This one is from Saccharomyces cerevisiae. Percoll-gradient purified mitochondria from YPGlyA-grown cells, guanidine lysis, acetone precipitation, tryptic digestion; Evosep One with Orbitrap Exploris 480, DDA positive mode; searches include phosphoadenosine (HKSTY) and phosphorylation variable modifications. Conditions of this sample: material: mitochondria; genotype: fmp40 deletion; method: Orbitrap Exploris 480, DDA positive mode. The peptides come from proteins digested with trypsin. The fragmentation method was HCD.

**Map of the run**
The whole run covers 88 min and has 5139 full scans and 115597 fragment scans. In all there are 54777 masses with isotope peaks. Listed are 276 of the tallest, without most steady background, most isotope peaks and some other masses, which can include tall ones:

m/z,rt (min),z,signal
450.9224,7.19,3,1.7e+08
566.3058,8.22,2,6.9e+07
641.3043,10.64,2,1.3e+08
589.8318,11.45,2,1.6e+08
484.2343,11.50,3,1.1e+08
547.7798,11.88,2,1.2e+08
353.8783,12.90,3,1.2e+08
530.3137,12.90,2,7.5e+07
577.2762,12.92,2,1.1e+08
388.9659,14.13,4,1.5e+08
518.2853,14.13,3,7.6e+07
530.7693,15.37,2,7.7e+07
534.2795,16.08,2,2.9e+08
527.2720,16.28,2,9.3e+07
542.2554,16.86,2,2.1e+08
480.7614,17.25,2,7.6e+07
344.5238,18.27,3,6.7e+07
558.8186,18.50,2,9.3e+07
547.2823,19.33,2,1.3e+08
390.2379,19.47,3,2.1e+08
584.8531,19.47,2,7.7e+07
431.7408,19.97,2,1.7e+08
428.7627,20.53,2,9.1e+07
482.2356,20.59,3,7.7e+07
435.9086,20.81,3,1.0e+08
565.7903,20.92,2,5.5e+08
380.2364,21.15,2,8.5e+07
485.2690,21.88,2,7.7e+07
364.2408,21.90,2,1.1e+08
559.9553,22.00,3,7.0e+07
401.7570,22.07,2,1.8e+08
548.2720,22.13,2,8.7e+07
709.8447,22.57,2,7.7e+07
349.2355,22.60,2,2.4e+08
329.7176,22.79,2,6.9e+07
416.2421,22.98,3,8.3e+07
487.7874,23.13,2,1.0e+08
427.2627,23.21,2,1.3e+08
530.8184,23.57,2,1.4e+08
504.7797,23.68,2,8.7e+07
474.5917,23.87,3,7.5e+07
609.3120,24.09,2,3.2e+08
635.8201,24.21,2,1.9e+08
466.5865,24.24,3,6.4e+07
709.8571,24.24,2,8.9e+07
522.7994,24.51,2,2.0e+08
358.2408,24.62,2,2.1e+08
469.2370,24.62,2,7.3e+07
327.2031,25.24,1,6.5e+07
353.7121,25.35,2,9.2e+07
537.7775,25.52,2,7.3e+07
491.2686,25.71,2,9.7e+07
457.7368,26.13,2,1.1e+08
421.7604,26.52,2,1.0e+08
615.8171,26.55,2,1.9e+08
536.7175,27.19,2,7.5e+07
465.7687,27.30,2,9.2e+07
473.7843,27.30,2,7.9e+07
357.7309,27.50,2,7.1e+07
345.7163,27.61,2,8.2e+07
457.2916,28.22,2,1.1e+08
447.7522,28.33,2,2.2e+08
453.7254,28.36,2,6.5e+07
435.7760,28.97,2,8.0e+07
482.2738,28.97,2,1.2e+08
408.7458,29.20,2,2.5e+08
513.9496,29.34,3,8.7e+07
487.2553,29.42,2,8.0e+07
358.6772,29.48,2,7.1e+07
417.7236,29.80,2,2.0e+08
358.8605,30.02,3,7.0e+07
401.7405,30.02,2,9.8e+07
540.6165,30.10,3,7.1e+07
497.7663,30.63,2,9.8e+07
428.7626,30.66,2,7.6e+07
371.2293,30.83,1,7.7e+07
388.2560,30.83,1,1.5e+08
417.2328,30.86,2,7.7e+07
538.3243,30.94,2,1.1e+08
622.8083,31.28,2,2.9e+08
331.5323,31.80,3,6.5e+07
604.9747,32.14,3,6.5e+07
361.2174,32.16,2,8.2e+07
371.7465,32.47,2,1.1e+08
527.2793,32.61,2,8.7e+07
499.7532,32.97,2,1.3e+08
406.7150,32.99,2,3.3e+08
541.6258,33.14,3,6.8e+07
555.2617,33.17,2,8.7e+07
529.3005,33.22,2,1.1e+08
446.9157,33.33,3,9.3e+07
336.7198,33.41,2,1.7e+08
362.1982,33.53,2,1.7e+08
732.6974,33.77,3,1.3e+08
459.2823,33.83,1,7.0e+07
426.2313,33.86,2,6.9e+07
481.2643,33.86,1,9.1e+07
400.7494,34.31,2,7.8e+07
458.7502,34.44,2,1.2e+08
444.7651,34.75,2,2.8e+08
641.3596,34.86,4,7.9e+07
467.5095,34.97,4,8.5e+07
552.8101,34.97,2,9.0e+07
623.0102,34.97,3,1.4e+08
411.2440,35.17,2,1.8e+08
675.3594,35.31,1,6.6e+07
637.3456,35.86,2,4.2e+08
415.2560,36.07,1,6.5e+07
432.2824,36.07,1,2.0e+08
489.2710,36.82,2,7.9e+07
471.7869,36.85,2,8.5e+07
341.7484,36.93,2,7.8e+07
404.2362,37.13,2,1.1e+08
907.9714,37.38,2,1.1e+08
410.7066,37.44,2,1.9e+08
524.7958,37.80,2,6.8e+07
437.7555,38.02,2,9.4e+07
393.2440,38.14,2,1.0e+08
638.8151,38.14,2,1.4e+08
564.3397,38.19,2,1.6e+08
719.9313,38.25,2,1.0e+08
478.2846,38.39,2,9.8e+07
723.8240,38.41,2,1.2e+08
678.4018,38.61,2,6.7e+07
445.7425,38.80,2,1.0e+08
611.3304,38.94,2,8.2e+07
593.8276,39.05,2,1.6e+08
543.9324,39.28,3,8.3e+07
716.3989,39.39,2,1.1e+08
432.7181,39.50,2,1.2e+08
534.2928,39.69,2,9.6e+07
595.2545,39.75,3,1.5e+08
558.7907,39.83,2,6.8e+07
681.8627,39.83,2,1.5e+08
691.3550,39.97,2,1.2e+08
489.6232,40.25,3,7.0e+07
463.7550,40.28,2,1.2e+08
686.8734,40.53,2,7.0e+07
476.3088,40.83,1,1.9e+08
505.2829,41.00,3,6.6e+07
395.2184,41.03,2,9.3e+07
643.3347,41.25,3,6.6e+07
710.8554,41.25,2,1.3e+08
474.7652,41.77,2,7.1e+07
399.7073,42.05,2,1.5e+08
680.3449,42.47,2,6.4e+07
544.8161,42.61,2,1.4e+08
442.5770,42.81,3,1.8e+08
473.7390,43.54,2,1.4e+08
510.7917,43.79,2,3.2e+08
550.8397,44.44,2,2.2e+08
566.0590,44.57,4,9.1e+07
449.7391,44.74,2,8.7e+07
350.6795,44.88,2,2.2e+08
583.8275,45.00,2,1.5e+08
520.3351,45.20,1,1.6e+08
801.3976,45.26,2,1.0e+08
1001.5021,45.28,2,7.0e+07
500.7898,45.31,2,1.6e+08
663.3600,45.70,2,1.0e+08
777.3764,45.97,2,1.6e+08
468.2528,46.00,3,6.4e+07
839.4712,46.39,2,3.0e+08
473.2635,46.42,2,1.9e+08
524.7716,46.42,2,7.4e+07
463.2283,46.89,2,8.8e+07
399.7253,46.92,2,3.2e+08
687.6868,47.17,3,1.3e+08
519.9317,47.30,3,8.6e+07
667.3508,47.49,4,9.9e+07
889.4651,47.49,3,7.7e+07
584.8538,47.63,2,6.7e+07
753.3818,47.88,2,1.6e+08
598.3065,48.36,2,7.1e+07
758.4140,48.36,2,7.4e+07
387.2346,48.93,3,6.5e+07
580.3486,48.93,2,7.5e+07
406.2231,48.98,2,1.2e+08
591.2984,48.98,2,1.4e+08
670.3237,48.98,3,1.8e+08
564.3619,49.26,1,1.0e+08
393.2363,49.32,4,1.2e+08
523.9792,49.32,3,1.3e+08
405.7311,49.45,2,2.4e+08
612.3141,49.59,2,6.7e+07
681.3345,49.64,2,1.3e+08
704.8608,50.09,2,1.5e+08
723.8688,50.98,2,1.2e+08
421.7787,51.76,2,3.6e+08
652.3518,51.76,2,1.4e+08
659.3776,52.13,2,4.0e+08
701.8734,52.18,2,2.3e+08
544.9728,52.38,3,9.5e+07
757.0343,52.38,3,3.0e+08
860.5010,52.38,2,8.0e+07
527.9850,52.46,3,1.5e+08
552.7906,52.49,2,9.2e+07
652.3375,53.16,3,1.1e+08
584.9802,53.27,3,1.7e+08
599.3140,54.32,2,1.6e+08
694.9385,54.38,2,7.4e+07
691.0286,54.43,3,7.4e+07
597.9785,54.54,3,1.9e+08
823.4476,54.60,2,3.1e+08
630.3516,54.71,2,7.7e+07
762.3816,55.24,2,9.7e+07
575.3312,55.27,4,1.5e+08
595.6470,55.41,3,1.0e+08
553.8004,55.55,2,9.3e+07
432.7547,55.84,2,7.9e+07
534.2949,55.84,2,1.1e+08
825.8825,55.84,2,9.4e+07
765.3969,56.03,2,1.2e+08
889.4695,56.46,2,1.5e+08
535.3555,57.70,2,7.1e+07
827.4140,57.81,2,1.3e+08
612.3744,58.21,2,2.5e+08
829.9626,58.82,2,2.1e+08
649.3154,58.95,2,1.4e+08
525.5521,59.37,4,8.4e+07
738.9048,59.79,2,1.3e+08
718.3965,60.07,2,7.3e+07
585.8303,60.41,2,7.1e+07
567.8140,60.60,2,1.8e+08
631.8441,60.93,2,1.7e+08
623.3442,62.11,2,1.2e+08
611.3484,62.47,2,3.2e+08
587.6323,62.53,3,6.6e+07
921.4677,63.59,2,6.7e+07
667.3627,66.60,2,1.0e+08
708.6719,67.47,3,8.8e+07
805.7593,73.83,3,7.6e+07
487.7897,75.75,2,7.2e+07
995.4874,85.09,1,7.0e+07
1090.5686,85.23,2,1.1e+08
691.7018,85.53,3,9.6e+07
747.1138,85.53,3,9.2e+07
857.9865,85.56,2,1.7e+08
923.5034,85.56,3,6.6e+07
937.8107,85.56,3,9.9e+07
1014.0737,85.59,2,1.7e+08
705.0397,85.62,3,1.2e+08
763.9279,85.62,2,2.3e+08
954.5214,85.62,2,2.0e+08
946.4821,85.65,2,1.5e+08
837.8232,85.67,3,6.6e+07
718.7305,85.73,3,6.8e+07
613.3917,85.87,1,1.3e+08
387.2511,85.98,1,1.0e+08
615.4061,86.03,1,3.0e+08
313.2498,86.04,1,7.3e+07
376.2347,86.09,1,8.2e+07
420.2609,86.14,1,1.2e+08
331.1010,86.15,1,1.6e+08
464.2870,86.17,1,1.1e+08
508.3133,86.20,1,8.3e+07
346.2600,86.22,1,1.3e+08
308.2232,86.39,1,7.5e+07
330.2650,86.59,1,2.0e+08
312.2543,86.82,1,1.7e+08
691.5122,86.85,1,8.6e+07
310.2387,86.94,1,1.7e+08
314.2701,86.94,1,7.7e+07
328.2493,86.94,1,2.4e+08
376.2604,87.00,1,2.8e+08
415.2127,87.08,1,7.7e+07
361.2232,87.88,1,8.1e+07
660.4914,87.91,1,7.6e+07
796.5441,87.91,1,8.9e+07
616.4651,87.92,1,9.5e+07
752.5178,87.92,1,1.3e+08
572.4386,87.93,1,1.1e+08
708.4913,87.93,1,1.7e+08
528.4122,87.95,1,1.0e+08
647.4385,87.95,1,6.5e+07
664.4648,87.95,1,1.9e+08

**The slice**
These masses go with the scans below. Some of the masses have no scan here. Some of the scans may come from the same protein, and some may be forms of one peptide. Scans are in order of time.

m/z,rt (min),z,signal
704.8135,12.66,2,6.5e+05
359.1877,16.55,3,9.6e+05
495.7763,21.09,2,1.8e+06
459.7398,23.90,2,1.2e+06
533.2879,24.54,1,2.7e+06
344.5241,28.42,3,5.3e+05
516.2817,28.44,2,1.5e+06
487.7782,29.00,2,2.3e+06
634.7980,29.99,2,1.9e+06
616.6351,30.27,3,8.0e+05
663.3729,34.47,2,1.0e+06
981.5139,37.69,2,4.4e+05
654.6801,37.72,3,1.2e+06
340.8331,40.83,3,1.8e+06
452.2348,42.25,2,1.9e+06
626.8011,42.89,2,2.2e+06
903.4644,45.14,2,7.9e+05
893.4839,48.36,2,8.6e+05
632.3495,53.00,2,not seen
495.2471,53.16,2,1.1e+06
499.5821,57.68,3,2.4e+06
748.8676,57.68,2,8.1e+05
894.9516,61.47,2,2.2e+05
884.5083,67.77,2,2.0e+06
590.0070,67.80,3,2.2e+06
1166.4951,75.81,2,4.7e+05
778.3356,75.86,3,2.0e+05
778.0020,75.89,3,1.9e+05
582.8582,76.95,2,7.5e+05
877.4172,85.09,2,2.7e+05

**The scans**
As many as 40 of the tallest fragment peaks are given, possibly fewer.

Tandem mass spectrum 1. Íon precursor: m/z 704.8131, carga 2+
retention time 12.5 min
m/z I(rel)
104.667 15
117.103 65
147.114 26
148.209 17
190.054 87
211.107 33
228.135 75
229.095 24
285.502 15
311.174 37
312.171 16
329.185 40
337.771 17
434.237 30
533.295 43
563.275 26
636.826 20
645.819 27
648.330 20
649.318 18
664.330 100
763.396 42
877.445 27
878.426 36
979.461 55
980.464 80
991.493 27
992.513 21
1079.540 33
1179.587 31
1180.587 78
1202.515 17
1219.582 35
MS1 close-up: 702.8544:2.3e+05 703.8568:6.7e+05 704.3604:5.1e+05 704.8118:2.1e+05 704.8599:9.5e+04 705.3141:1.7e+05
Interpreted peaks:
ion	m/z
b1+	190.05
y4+	434.24
y5+	563.28
y6+	664.33
y7+	763.40
y8+	877.45
y9+	991.49
y11+	1219.58
Possible peptides:
  [+42.0106]-M[+15.9949]NNNNVTEATSR | 99%

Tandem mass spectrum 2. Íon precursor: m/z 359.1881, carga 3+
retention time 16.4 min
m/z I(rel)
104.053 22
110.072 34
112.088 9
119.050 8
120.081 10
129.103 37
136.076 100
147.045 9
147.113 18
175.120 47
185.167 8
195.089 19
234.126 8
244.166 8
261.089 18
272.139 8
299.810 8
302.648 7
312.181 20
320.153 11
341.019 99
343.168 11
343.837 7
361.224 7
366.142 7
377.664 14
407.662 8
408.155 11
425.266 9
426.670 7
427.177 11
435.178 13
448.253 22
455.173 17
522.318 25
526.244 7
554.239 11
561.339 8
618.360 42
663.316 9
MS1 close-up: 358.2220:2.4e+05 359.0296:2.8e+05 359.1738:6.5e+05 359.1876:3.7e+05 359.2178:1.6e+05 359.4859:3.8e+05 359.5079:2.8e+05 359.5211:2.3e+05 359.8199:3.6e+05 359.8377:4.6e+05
Interpreted peaks:
ion	m/z
H immonium	110.07
R-NH3 immonium	112.09
Y immonium	136.08
y1+	175.12
b2+	261.09
y2+	312.18
y3+	425.27
a4+	427.18
b4+	455.17
y4+	522.32
a5+	526.24
b5+	554.24
Possible peptides:
  YN[-17.0265]GHVPLHR | 70%

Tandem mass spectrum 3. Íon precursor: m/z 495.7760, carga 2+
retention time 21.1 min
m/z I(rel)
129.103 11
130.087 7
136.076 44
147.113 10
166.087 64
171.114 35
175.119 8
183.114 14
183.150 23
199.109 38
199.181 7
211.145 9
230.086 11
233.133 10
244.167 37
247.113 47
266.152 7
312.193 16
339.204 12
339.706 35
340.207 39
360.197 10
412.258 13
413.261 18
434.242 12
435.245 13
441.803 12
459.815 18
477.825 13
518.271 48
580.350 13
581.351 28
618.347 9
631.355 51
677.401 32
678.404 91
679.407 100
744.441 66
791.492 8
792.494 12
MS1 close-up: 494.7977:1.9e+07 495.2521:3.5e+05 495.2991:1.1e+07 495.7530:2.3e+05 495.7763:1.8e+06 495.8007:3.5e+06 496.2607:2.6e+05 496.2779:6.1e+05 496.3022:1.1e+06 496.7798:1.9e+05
Interpreted peaks:
ion	m/z
y1+	175.12
b2-CH4SO+	183.11
b2+	247.11
b3+	360.20
y5+	518.27
y6+	631.36
y7+	744.44
Possible peptides:
  VM[+15.9949]IIGATNR | 99%

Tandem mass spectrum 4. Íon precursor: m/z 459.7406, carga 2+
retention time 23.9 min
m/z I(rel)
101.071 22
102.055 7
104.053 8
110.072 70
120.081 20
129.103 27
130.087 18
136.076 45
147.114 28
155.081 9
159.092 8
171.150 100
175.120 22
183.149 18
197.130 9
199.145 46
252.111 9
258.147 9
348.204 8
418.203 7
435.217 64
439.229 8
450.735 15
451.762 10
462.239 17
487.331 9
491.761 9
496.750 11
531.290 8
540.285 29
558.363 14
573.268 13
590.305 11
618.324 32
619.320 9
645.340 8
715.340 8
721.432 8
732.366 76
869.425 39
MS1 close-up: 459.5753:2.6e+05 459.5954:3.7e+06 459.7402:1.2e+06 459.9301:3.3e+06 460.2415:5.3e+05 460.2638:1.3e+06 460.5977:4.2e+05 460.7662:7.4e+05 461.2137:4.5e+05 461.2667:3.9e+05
Interpreted peaks:
ion	m/z
a1+	101.07
E immonium	102.06
y1-H2O+	129.10
y1-NH3+	130.09
y1+	147.11
W immonium	159.09
y2-H2O+	258.15
b4-H2O+	439.23
p-H2O++	450.74
y3+	462.24
y4-NH3+	573.27
y4+	590.31
Possible peptides:
  QSLQWEK | 99%
Further peaks fit a co-eluting peptide: VVVPLHNSINER [z=3] - y1+ 175.12, b2+ 199.15, y3+ 418.20, y4+ 531.29, y5+ 618.32, y6+ 732.37, y7+ 869.43

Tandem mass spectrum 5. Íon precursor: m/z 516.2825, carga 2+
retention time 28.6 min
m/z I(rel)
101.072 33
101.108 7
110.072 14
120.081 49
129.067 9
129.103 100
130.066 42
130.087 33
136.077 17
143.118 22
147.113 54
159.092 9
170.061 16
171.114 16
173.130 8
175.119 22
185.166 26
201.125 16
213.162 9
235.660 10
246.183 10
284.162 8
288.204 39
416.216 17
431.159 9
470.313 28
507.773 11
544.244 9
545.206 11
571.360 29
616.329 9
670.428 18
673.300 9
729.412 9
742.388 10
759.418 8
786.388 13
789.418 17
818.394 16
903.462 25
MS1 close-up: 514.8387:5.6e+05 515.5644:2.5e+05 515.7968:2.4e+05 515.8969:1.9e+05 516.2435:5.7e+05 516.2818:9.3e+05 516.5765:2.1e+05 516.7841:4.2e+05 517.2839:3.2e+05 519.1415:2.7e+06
Interpreted peaks:
ion	m/z
a1+	101.11
y1-H2O+	129.10
y1-NH3+	130.09
y1+	147.11
W immonium	159.09
y2+	246.18
internal WDE	431.16
p-NH3++	507.77
internal WDEL	544.24
internal NWDE	545.21
b5+	673.30
b6+	786.39
y6+	789.42
y7+	903.46
Possible peptides:
  KNWDELVK | 99%

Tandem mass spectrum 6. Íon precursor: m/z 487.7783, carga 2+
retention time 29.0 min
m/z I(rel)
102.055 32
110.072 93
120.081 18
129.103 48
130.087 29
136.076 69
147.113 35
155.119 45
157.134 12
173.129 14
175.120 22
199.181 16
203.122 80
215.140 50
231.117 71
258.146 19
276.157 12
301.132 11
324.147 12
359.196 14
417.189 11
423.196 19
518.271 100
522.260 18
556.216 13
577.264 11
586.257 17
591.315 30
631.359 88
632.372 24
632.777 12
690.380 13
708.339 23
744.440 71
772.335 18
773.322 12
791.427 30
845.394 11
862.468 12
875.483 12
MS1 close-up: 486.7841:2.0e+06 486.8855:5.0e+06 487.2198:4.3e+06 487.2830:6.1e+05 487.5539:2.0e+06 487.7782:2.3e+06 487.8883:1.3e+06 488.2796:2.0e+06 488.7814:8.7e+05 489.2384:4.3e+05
Against scan 3, this peptide measures about 16.00 Da lighter. The peaks in common include that scan's y1+, y5+, y6+ and y7+. Moved by the same mass: scan 3's b2+ to 231.12.
Interpreted peaks:
ion	m/z
y1+	175.12
a2+	203.12
b2+	231.12
y5+	518.27
y6+	631.36
y7+	744.44
y8+	875.48
Possible peptides:
  VMIIGATNR | 99%

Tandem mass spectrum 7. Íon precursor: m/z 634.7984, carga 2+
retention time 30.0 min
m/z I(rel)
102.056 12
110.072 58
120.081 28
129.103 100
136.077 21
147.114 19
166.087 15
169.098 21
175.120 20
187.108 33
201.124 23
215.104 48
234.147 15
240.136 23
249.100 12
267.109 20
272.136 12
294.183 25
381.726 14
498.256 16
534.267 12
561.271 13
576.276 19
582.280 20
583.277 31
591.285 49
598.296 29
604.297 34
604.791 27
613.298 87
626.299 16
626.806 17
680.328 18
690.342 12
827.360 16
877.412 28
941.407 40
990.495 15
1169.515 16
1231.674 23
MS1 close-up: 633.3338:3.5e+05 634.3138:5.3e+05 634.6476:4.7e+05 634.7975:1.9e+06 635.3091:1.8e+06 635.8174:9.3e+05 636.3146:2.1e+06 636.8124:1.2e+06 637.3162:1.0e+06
Interpreted peaks:
ion	m/z
E immonium	102.06
F immonium	120.08
y1+	166.09
a2+	187.11
b2+	215.10
y2+	294.18
y5+	680.33
y6+	827.36
y7-CH4SO+	877.41
y7+	941.41
y8-CH4SO+	990.50
y9+	1169.52
Possible peptides:
  VDINM[+15.9949]EQEKF | 99%

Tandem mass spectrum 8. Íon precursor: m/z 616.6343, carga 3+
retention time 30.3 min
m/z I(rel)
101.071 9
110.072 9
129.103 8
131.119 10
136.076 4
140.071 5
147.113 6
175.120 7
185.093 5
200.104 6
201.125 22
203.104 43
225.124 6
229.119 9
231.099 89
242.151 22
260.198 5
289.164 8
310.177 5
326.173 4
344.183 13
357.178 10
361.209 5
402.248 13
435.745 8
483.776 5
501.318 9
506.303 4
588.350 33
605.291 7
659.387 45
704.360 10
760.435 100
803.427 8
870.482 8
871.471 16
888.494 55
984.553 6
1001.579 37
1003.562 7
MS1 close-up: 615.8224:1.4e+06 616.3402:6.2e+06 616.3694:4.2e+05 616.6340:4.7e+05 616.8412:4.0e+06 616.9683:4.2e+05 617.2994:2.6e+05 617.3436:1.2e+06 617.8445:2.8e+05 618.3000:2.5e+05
Interpreted peaks: no ion series assigned
Possible peptides: unassigned

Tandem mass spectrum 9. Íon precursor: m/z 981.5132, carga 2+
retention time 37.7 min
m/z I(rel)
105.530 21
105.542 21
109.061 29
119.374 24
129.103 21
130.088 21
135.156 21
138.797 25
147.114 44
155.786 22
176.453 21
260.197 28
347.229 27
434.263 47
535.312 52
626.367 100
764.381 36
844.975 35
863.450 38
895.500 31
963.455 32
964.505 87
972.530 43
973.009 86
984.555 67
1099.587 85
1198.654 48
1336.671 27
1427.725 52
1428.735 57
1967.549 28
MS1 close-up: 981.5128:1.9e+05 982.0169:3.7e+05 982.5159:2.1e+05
Interpreted peaks:
ion	m/z
y1-H2O+	129.10
y1-NH3+	130.09
y1+	147.11
y2+	260.20
y3+	347.23
y4+	434.26
y5+	535.31
b5+	626.37
y7+	764.38
y8+	863.45
p-NH3++	973.01
b9+	984.56
b10+	1099.59
b11+	1198.65
y13+	1336.67
b13+	1427.73
b13+ isotope	1428.74
Possible peptides:
  RQLIDSGTIDVNDTSSLK | 99%

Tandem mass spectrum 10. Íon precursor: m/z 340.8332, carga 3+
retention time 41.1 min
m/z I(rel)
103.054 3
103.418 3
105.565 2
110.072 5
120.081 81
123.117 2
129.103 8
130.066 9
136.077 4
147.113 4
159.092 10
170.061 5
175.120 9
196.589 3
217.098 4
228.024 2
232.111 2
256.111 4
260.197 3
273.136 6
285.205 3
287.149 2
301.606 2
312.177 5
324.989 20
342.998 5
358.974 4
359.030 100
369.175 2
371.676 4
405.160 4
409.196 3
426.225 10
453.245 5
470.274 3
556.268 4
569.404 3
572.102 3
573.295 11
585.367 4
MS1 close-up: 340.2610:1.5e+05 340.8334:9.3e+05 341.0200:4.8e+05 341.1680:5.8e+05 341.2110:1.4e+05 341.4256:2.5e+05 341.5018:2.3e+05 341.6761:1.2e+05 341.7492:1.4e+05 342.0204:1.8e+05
Interpreted peaks:
ion	m/z
H immonium	110.07
F immonium	120.08
W immonium	159.09
y1+	175.12
y4++	287.15
y2+	312.18
y5-NH3++	371.68
y3-NH3+	409.20
y3+	426.23
y4-NH3+	556.27
y4+	573.30
Possible peptides:
  FNWFNHR | 95%

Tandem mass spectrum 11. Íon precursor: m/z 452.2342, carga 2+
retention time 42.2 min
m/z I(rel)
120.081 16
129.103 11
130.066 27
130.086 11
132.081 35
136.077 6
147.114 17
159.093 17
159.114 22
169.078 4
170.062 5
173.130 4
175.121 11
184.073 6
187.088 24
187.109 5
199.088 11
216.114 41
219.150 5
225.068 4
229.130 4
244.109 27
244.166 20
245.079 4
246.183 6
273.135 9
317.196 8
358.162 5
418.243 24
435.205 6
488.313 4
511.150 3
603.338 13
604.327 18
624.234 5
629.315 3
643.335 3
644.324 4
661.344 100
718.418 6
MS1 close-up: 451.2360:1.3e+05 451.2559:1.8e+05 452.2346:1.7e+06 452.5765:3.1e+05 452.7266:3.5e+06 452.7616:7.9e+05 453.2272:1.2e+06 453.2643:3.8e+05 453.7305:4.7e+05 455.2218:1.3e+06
Interpreted peaks:
ion	m/z
y1-H2O+	129.10
y1-NH3+	130.09
y1+	147.11
W immonium	159.09
y2+	246.18
a2+	273.14
y4+	488.31
y5+	603.34
Possible peptides:
  NWDELVK | 90%

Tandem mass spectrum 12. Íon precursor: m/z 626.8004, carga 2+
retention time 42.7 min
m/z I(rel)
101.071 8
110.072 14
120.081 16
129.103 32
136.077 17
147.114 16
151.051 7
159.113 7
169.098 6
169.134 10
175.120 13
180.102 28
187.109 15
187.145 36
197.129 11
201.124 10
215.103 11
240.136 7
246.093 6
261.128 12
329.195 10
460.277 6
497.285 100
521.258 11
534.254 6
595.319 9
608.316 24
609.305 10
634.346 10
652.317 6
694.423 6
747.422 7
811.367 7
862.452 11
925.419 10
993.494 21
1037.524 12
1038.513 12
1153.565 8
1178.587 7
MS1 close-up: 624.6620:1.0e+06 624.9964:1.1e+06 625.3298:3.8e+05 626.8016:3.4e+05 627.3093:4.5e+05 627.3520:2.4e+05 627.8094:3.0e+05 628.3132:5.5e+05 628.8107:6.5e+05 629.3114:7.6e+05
Against scan 7, this peptide measures about 16.00 Da lighter. Shared peaks include that scan's b2+. Moved by the same mass: that scan's y6+ to 811.37, y7+ to 925.42.
Interpreted peaks:
ion	m/z
Q immonium	101.07
F immonium	120.08
a2+	187.11
b2+	215.10
y4-NH3+	534.25
y6+	811.37
y7+	925.42
y8+	1038.51
Possible peptides:
  VDINMEQEKF | 90%
Further peaks fit a co-eluting peptide: LM[+15.9949]MDIISGETK [z=2] - y1+ 147.11, b2+ 261.13, y5+ 521.26, y7+ 747.42, y8+ 862.45, y9+ 993.49

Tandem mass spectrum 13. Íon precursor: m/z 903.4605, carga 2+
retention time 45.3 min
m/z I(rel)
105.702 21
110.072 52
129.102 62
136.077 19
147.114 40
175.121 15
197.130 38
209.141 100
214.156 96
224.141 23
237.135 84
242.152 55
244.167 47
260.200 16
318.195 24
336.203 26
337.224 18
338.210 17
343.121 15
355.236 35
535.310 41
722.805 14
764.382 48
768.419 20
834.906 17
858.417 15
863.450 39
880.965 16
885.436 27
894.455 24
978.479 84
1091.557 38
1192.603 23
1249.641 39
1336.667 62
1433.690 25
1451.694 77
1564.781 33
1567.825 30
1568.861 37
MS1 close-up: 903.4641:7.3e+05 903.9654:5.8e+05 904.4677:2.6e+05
Against scan 9, the neutral mass is about 156.11 Da lighter. Shared peaks include scan 9's y1+, y2+, y5+, y7+, y8+ and y13+.
Interpreted peaks:
ion	m/z
y1-H2O+	129.10
y1+	147.11
a2+	214.16
b2-H2O+	224.14
b2+	242.15
y2+	260.20
b3-H2O+	337.22
b3-NH3+	338.21
b3+	355.24
y5+	535.31
y7+	764.38
y8+	863.45
p-H2O++	894.46
y9+	978.48
y10+	1091.56
y11+	1192.60
y12+	1249.64
y13+	1336.67
y14-H2O+	1433.69
y14+	1451.69
y15+	1564.78
Possible peptides:
  QLIDSGTIDVNDTSSLK | 99%

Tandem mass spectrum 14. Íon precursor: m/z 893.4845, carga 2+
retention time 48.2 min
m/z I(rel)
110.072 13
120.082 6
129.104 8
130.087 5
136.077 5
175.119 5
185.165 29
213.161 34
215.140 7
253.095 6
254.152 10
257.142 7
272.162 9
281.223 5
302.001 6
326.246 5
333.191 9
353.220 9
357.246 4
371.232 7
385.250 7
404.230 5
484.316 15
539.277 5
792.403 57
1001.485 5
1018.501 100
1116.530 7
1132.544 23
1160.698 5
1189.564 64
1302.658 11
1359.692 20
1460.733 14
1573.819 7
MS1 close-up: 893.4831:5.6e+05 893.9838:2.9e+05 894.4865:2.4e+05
Interpreted peaks:
ion	m/z
Y immonium	136.08
y1+	175.12
a2+	185.17
b2+	213.16
internal LT	215.14
internal LTG-H2O	254.15
internal LTG	272.16
b3+	326.25
y3+	333.19
internal VLTG	371.23
internal LTGI	385.25
y4+	404.23
b5+	484.32
y7+	792.40
y9-NH3+	1001.49
y9+	1018.50
y10+	1132.54
y11+	1189.56
y12+	1302.66
y13+	1359.69
y14+	1460.73
y15+	1573.82
Possible peptides:
  LVLTGIGNPEPQYAGTR | 99%

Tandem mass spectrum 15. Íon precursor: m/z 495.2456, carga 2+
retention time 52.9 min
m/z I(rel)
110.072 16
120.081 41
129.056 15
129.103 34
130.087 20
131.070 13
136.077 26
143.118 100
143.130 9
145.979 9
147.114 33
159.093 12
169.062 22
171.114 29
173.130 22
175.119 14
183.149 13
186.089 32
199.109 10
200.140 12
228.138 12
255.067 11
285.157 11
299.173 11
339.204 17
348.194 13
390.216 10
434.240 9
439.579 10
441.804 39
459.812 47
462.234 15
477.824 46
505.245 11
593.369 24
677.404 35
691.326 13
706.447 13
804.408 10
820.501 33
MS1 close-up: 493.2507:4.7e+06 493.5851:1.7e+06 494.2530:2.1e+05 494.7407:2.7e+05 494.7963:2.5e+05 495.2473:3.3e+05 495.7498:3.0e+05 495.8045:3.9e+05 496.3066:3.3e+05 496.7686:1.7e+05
Interpreted peaks:
ion	m/z
y1-H2O+	129.10
y1-NH3+	130.09
y1+	147.11
W immonium	159.09
b2-NH3+	169.06
b2+	186.09
b3+	299.17
y3+	390.22
y4+	505.25
y5+	691.33
y6+	804.41
Possible peptides:
  GQLWN[+0.9840]GWK | 99%

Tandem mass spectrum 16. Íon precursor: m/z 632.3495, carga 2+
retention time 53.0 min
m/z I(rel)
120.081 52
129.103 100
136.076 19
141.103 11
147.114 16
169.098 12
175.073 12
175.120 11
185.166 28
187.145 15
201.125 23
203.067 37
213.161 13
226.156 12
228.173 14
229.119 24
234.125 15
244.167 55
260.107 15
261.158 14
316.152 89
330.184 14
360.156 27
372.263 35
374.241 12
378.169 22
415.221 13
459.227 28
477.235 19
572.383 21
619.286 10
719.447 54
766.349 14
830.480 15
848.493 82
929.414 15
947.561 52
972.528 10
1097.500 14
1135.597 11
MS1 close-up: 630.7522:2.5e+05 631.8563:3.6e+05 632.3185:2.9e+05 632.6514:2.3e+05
Interpreted peaks:
ion	m/z
Y immonium	136.08
y1+	175.12
y8+	972.53
y9+	1135.60
Possible peptides:
  KYNGIWDVIR | 90%

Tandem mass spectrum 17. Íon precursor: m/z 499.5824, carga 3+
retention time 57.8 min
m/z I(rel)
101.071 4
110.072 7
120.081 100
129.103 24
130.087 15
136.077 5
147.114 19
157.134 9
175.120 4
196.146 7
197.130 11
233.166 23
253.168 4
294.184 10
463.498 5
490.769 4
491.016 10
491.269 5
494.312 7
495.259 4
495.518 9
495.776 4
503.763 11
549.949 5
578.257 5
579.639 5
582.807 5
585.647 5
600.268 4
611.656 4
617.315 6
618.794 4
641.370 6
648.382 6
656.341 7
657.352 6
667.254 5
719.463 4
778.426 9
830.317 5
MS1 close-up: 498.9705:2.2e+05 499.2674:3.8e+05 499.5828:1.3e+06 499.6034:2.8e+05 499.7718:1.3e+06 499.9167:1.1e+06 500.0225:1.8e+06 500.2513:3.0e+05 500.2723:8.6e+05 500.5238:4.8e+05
Interpreted peaks:
ion	m/z
H immonium	110.07
F immonium	120.08
y1-H2O+	129.10
y1-NH3+	130.09
Y immonium	136.08
y1+	147.11
a2+	233.17
y2+	294.18
y8-NH3++	495.26
y8++	503.76
internal PMHAY	600.27
y10++	618.79
y5+	641.37
y6+	778.43
Possible peptides:
  FIDDPMHAYIFK | 99%

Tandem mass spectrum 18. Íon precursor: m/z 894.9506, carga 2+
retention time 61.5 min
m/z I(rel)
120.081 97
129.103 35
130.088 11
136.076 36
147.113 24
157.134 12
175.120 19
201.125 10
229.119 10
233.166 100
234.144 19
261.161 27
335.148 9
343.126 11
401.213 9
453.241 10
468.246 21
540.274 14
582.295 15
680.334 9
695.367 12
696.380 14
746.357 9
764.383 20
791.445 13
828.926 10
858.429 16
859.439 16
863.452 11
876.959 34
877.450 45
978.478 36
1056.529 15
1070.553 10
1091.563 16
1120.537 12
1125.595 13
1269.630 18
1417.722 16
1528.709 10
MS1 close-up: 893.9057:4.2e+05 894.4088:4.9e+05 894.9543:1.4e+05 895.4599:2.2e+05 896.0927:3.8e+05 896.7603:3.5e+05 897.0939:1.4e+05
Against scan 13, the neutral mass is about 17.02 Da lighter. Shared peaks include that scan's y1+, y7+, y8+, y9+ and y10+.
Interpreted peaks:
ion	m/z
y1-H2O+	129.10
y1-NH3+	130.09
y1+	147.11
b4+	453.24
b5+	540.27
b7-H2O+	680.33
y7+	764.38
y8+	863.45
y9+	978.48
y10+	1091.56
Possible peptides:
  [-17.0265]-QLIDSGTIDVNDTSSLK | 90%

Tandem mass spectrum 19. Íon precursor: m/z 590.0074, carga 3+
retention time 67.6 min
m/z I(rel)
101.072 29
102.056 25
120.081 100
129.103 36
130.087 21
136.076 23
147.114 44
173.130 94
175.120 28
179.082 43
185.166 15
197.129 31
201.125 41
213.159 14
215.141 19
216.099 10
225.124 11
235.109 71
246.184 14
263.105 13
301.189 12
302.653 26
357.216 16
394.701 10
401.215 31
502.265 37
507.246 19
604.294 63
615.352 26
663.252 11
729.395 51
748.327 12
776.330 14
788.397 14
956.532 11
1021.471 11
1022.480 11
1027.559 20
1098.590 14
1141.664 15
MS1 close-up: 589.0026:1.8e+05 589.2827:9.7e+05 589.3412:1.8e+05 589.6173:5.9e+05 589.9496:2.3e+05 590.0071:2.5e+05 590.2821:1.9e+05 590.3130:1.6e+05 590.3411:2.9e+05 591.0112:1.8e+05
Interpreted peaks:
ion	m/z
E immonium	102.06
a2+	173.13
y1+	175.12
b2+	201.13
internal VISG	357.22
y3+	401.22
y4+	502.27
y5+	615.35
y6+	729.40
y8+	956.53
y9+	1027.56
y10+	1098.59
Possible peptides:
  TVISGVLAANLNLTPER | 99%

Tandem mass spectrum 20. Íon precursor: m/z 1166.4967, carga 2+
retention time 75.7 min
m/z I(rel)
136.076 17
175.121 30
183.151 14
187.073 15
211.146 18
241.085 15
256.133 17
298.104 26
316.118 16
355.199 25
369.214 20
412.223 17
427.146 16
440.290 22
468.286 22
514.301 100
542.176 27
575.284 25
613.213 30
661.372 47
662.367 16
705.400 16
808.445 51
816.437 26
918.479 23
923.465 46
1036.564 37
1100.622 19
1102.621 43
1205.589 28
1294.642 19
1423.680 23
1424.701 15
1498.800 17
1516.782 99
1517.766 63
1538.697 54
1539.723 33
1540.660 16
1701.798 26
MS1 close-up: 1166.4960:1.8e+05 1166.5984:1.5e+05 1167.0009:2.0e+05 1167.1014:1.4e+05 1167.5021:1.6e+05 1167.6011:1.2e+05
Interpreted peaks:
ion	m/z
Y immonium	136.08
y1+	175.12
internal PI-CO	183.15
b2+	187.07
internal PI	211.15
b3-H2O+	298.10
b3+	316.12
b4-H2O+	427.15
y4+	514.30
b5-H2O+	542.18
b6-H2O+	613.21
y5+	661.37
y6+	808.45
y7+	923.47
y8+	1036.56
y10+	1294.64
y11+	1423.68
y12+	1538.70
y13+	1701.80
Possible peptides:
  EGEEDAYDEEEIDFFPIER | 99%

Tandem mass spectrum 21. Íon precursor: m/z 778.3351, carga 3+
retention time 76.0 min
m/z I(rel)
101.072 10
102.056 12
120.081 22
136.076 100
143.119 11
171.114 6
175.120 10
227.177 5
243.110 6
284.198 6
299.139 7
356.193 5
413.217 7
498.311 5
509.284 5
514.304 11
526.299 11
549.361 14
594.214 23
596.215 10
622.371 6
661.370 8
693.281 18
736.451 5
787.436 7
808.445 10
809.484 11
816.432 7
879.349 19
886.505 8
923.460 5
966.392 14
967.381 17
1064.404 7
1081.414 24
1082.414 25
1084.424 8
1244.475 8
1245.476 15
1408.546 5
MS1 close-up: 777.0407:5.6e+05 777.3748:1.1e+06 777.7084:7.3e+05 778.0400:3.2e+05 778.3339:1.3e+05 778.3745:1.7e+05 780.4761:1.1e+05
Interpreted peaks:
ion	m/z
a1+	102.06
F immonium	120.08
Y immonium	136.08
y1+	175.12
y4+	514.30
y5+	661.37
y6+	808.45
y7+	923.46
Possible peptides:
  EGEEDAYDEEEIDFFPIER with an M+1 precursor | 90%

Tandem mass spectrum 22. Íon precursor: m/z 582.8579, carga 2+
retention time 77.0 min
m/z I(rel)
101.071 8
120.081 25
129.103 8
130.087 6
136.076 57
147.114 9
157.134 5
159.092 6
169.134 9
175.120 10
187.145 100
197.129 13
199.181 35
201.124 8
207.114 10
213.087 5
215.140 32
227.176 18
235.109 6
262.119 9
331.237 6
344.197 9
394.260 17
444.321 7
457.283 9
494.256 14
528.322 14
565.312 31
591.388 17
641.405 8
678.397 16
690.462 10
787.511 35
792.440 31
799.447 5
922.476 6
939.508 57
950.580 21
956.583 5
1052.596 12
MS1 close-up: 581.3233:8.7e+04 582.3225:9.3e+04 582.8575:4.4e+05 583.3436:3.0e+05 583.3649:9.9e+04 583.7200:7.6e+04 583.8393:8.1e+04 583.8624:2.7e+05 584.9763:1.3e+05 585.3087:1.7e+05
Interpreted peaks:
ion	m/z
F immonium	120.08
y1-H2O+	129.10
y1-NH3+	130.09
Y immonium	136.08
y1+	147.11
a2+	187.15
b2-H2O+	197.13
b2+	215.14
y3+	331.24
internal PVF	344.20
y7++	394.26
y4+	444.32
internal PVFL	457.28
internal PVFLA	528.32
y5+	591.39
internal PVFLAL	641.41
y6+	690.46
y7+	787.51
y8+	950.58
Possible peptides:
  TIYPVFLALK | 99%
Further peaks fit a co-eluting peptide: ILFNLATFAR [z=2] - y1+ 175.12, b2+ 227.18, y5+ 565.31, y6+ 678.40, y7+ 792.44, y8+ 939.51, y9+ 1052.60

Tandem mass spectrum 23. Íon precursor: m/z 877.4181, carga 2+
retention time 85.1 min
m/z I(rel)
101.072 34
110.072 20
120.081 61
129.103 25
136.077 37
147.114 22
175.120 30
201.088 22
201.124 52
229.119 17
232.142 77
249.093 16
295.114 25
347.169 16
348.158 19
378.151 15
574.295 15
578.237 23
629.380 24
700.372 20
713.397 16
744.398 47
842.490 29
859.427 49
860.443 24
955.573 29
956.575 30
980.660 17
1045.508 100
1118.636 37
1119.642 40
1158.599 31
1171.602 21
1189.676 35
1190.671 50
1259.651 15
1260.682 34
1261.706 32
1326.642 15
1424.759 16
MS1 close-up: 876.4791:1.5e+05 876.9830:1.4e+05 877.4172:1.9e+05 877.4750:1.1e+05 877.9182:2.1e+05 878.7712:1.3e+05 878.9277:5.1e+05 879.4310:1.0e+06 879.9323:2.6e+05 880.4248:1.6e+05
Interpreted peaks:
ion	m/z
F immonium	120.08
y1+	175.12
b2+	201.09
y2+	232.14
internal M[+15.9949]T	249.09
internal FM[+15.9949]	295.11
y3+	347.17
b3+	348.16
y5+	574.30
b5-H2O+	578.24
y7+	744.40
y8+	859.43
y9+	1045.51
y10+	1158.60
y11+	1259.65
Possible peptides:
  AEFM[+15.9949]TLWDGLLNN[+0.9840]GR | 99%

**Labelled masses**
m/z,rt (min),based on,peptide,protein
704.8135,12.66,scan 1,[+42.0106]-M[+15.9949]NNNNVTEATSR,UGO1
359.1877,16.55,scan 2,YN[-17.0265]GHVPLHR (uncertain),"COQ4, if the peptide is right"
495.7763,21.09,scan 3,VM[+15.9949]IIGATNR,MSP1
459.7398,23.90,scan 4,QSLQWEK,MSP1
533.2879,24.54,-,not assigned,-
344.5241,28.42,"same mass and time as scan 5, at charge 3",KNWDELVK,APE2
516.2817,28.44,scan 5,KNWDELVK,APE2
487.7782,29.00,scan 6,VMIIGATNR,MSP1
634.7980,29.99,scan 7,VDINM[+15.9949]EQEKF,UGO1
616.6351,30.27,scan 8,not assigned,-
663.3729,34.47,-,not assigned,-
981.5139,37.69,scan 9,RQLIDSGTIDVNDTSSLK,MSP1
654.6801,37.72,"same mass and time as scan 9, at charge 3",RQLIDSGTIDVNDTSSLK,MSP1
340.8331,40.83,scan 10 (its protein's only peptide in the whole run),FNWFNHR,MIM1 (rests on one peptide)
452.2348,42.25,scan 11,NWDELVK,APE2
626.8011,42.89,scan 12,VDINMEQEKF,UGO1
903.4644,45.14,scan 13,QLIDSGTIDVNDTSSLK,MSP1
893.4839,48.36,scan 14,LVLTGIGNPEPQYAGTR,PTH1
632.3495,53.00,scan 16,KYNGIWDVIR,UGO1
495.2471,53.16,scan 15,GQLWN[+0.9840]GWK,UGO1
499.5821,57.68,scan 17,FIDDPMHAYIFK,COQ4
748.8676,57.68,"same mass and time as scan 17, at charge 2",FIDDPMHAYIFK,COQ4
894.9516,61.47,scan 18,[-17.0265]-QLIDSGTIDVNDTSSLK,MSP1
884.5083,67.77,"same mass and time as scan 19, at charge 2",TVISGVLAANLNLTPER,RRF1
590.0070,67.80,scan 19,TVISGVLAANLNLTPER,RRF1
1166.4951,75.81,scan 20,EGEEDAYDEEEIDFFPIER,UGO1
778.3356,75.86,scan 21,EGEEDAYDEEEIDFFPIER with an M+1 precursor,UGO1
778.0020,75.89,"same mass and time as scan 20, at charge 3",EGEEDAYDEEEIDFFPIER,UGO1
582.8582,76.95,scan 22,TIYPVFLALK,APE2
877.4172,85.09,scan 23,AEFM[+15.9949]TLWDGLLNN[+0.9840]GR,MSP1

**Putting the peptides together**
- Scans 1, 7, 12, 15, 16, 20 and 21: 5 peptides of Mitochondrial fusion and transport protein UGO1 (UGO1, Q03327). These scans cover residues 1-12, 174-192, 451-460, 468-475 and 493-502 of its 502 residues.
- Scans 3, 4, 6, 9, 13, 18 and 23: 5 peptides of Outer mitochondrial transmembrane helix translocase (MSP1, P28737). These scans cover residues 50-56, 214-237 and 318-335 of its 362 residues.
- Scans 5, 11 and 22: 3 peptides of Aminopeptidase 2, mitochondrial (APE2, P32454). These scans cover residues 580-589 and 869-876 of its 952 residues.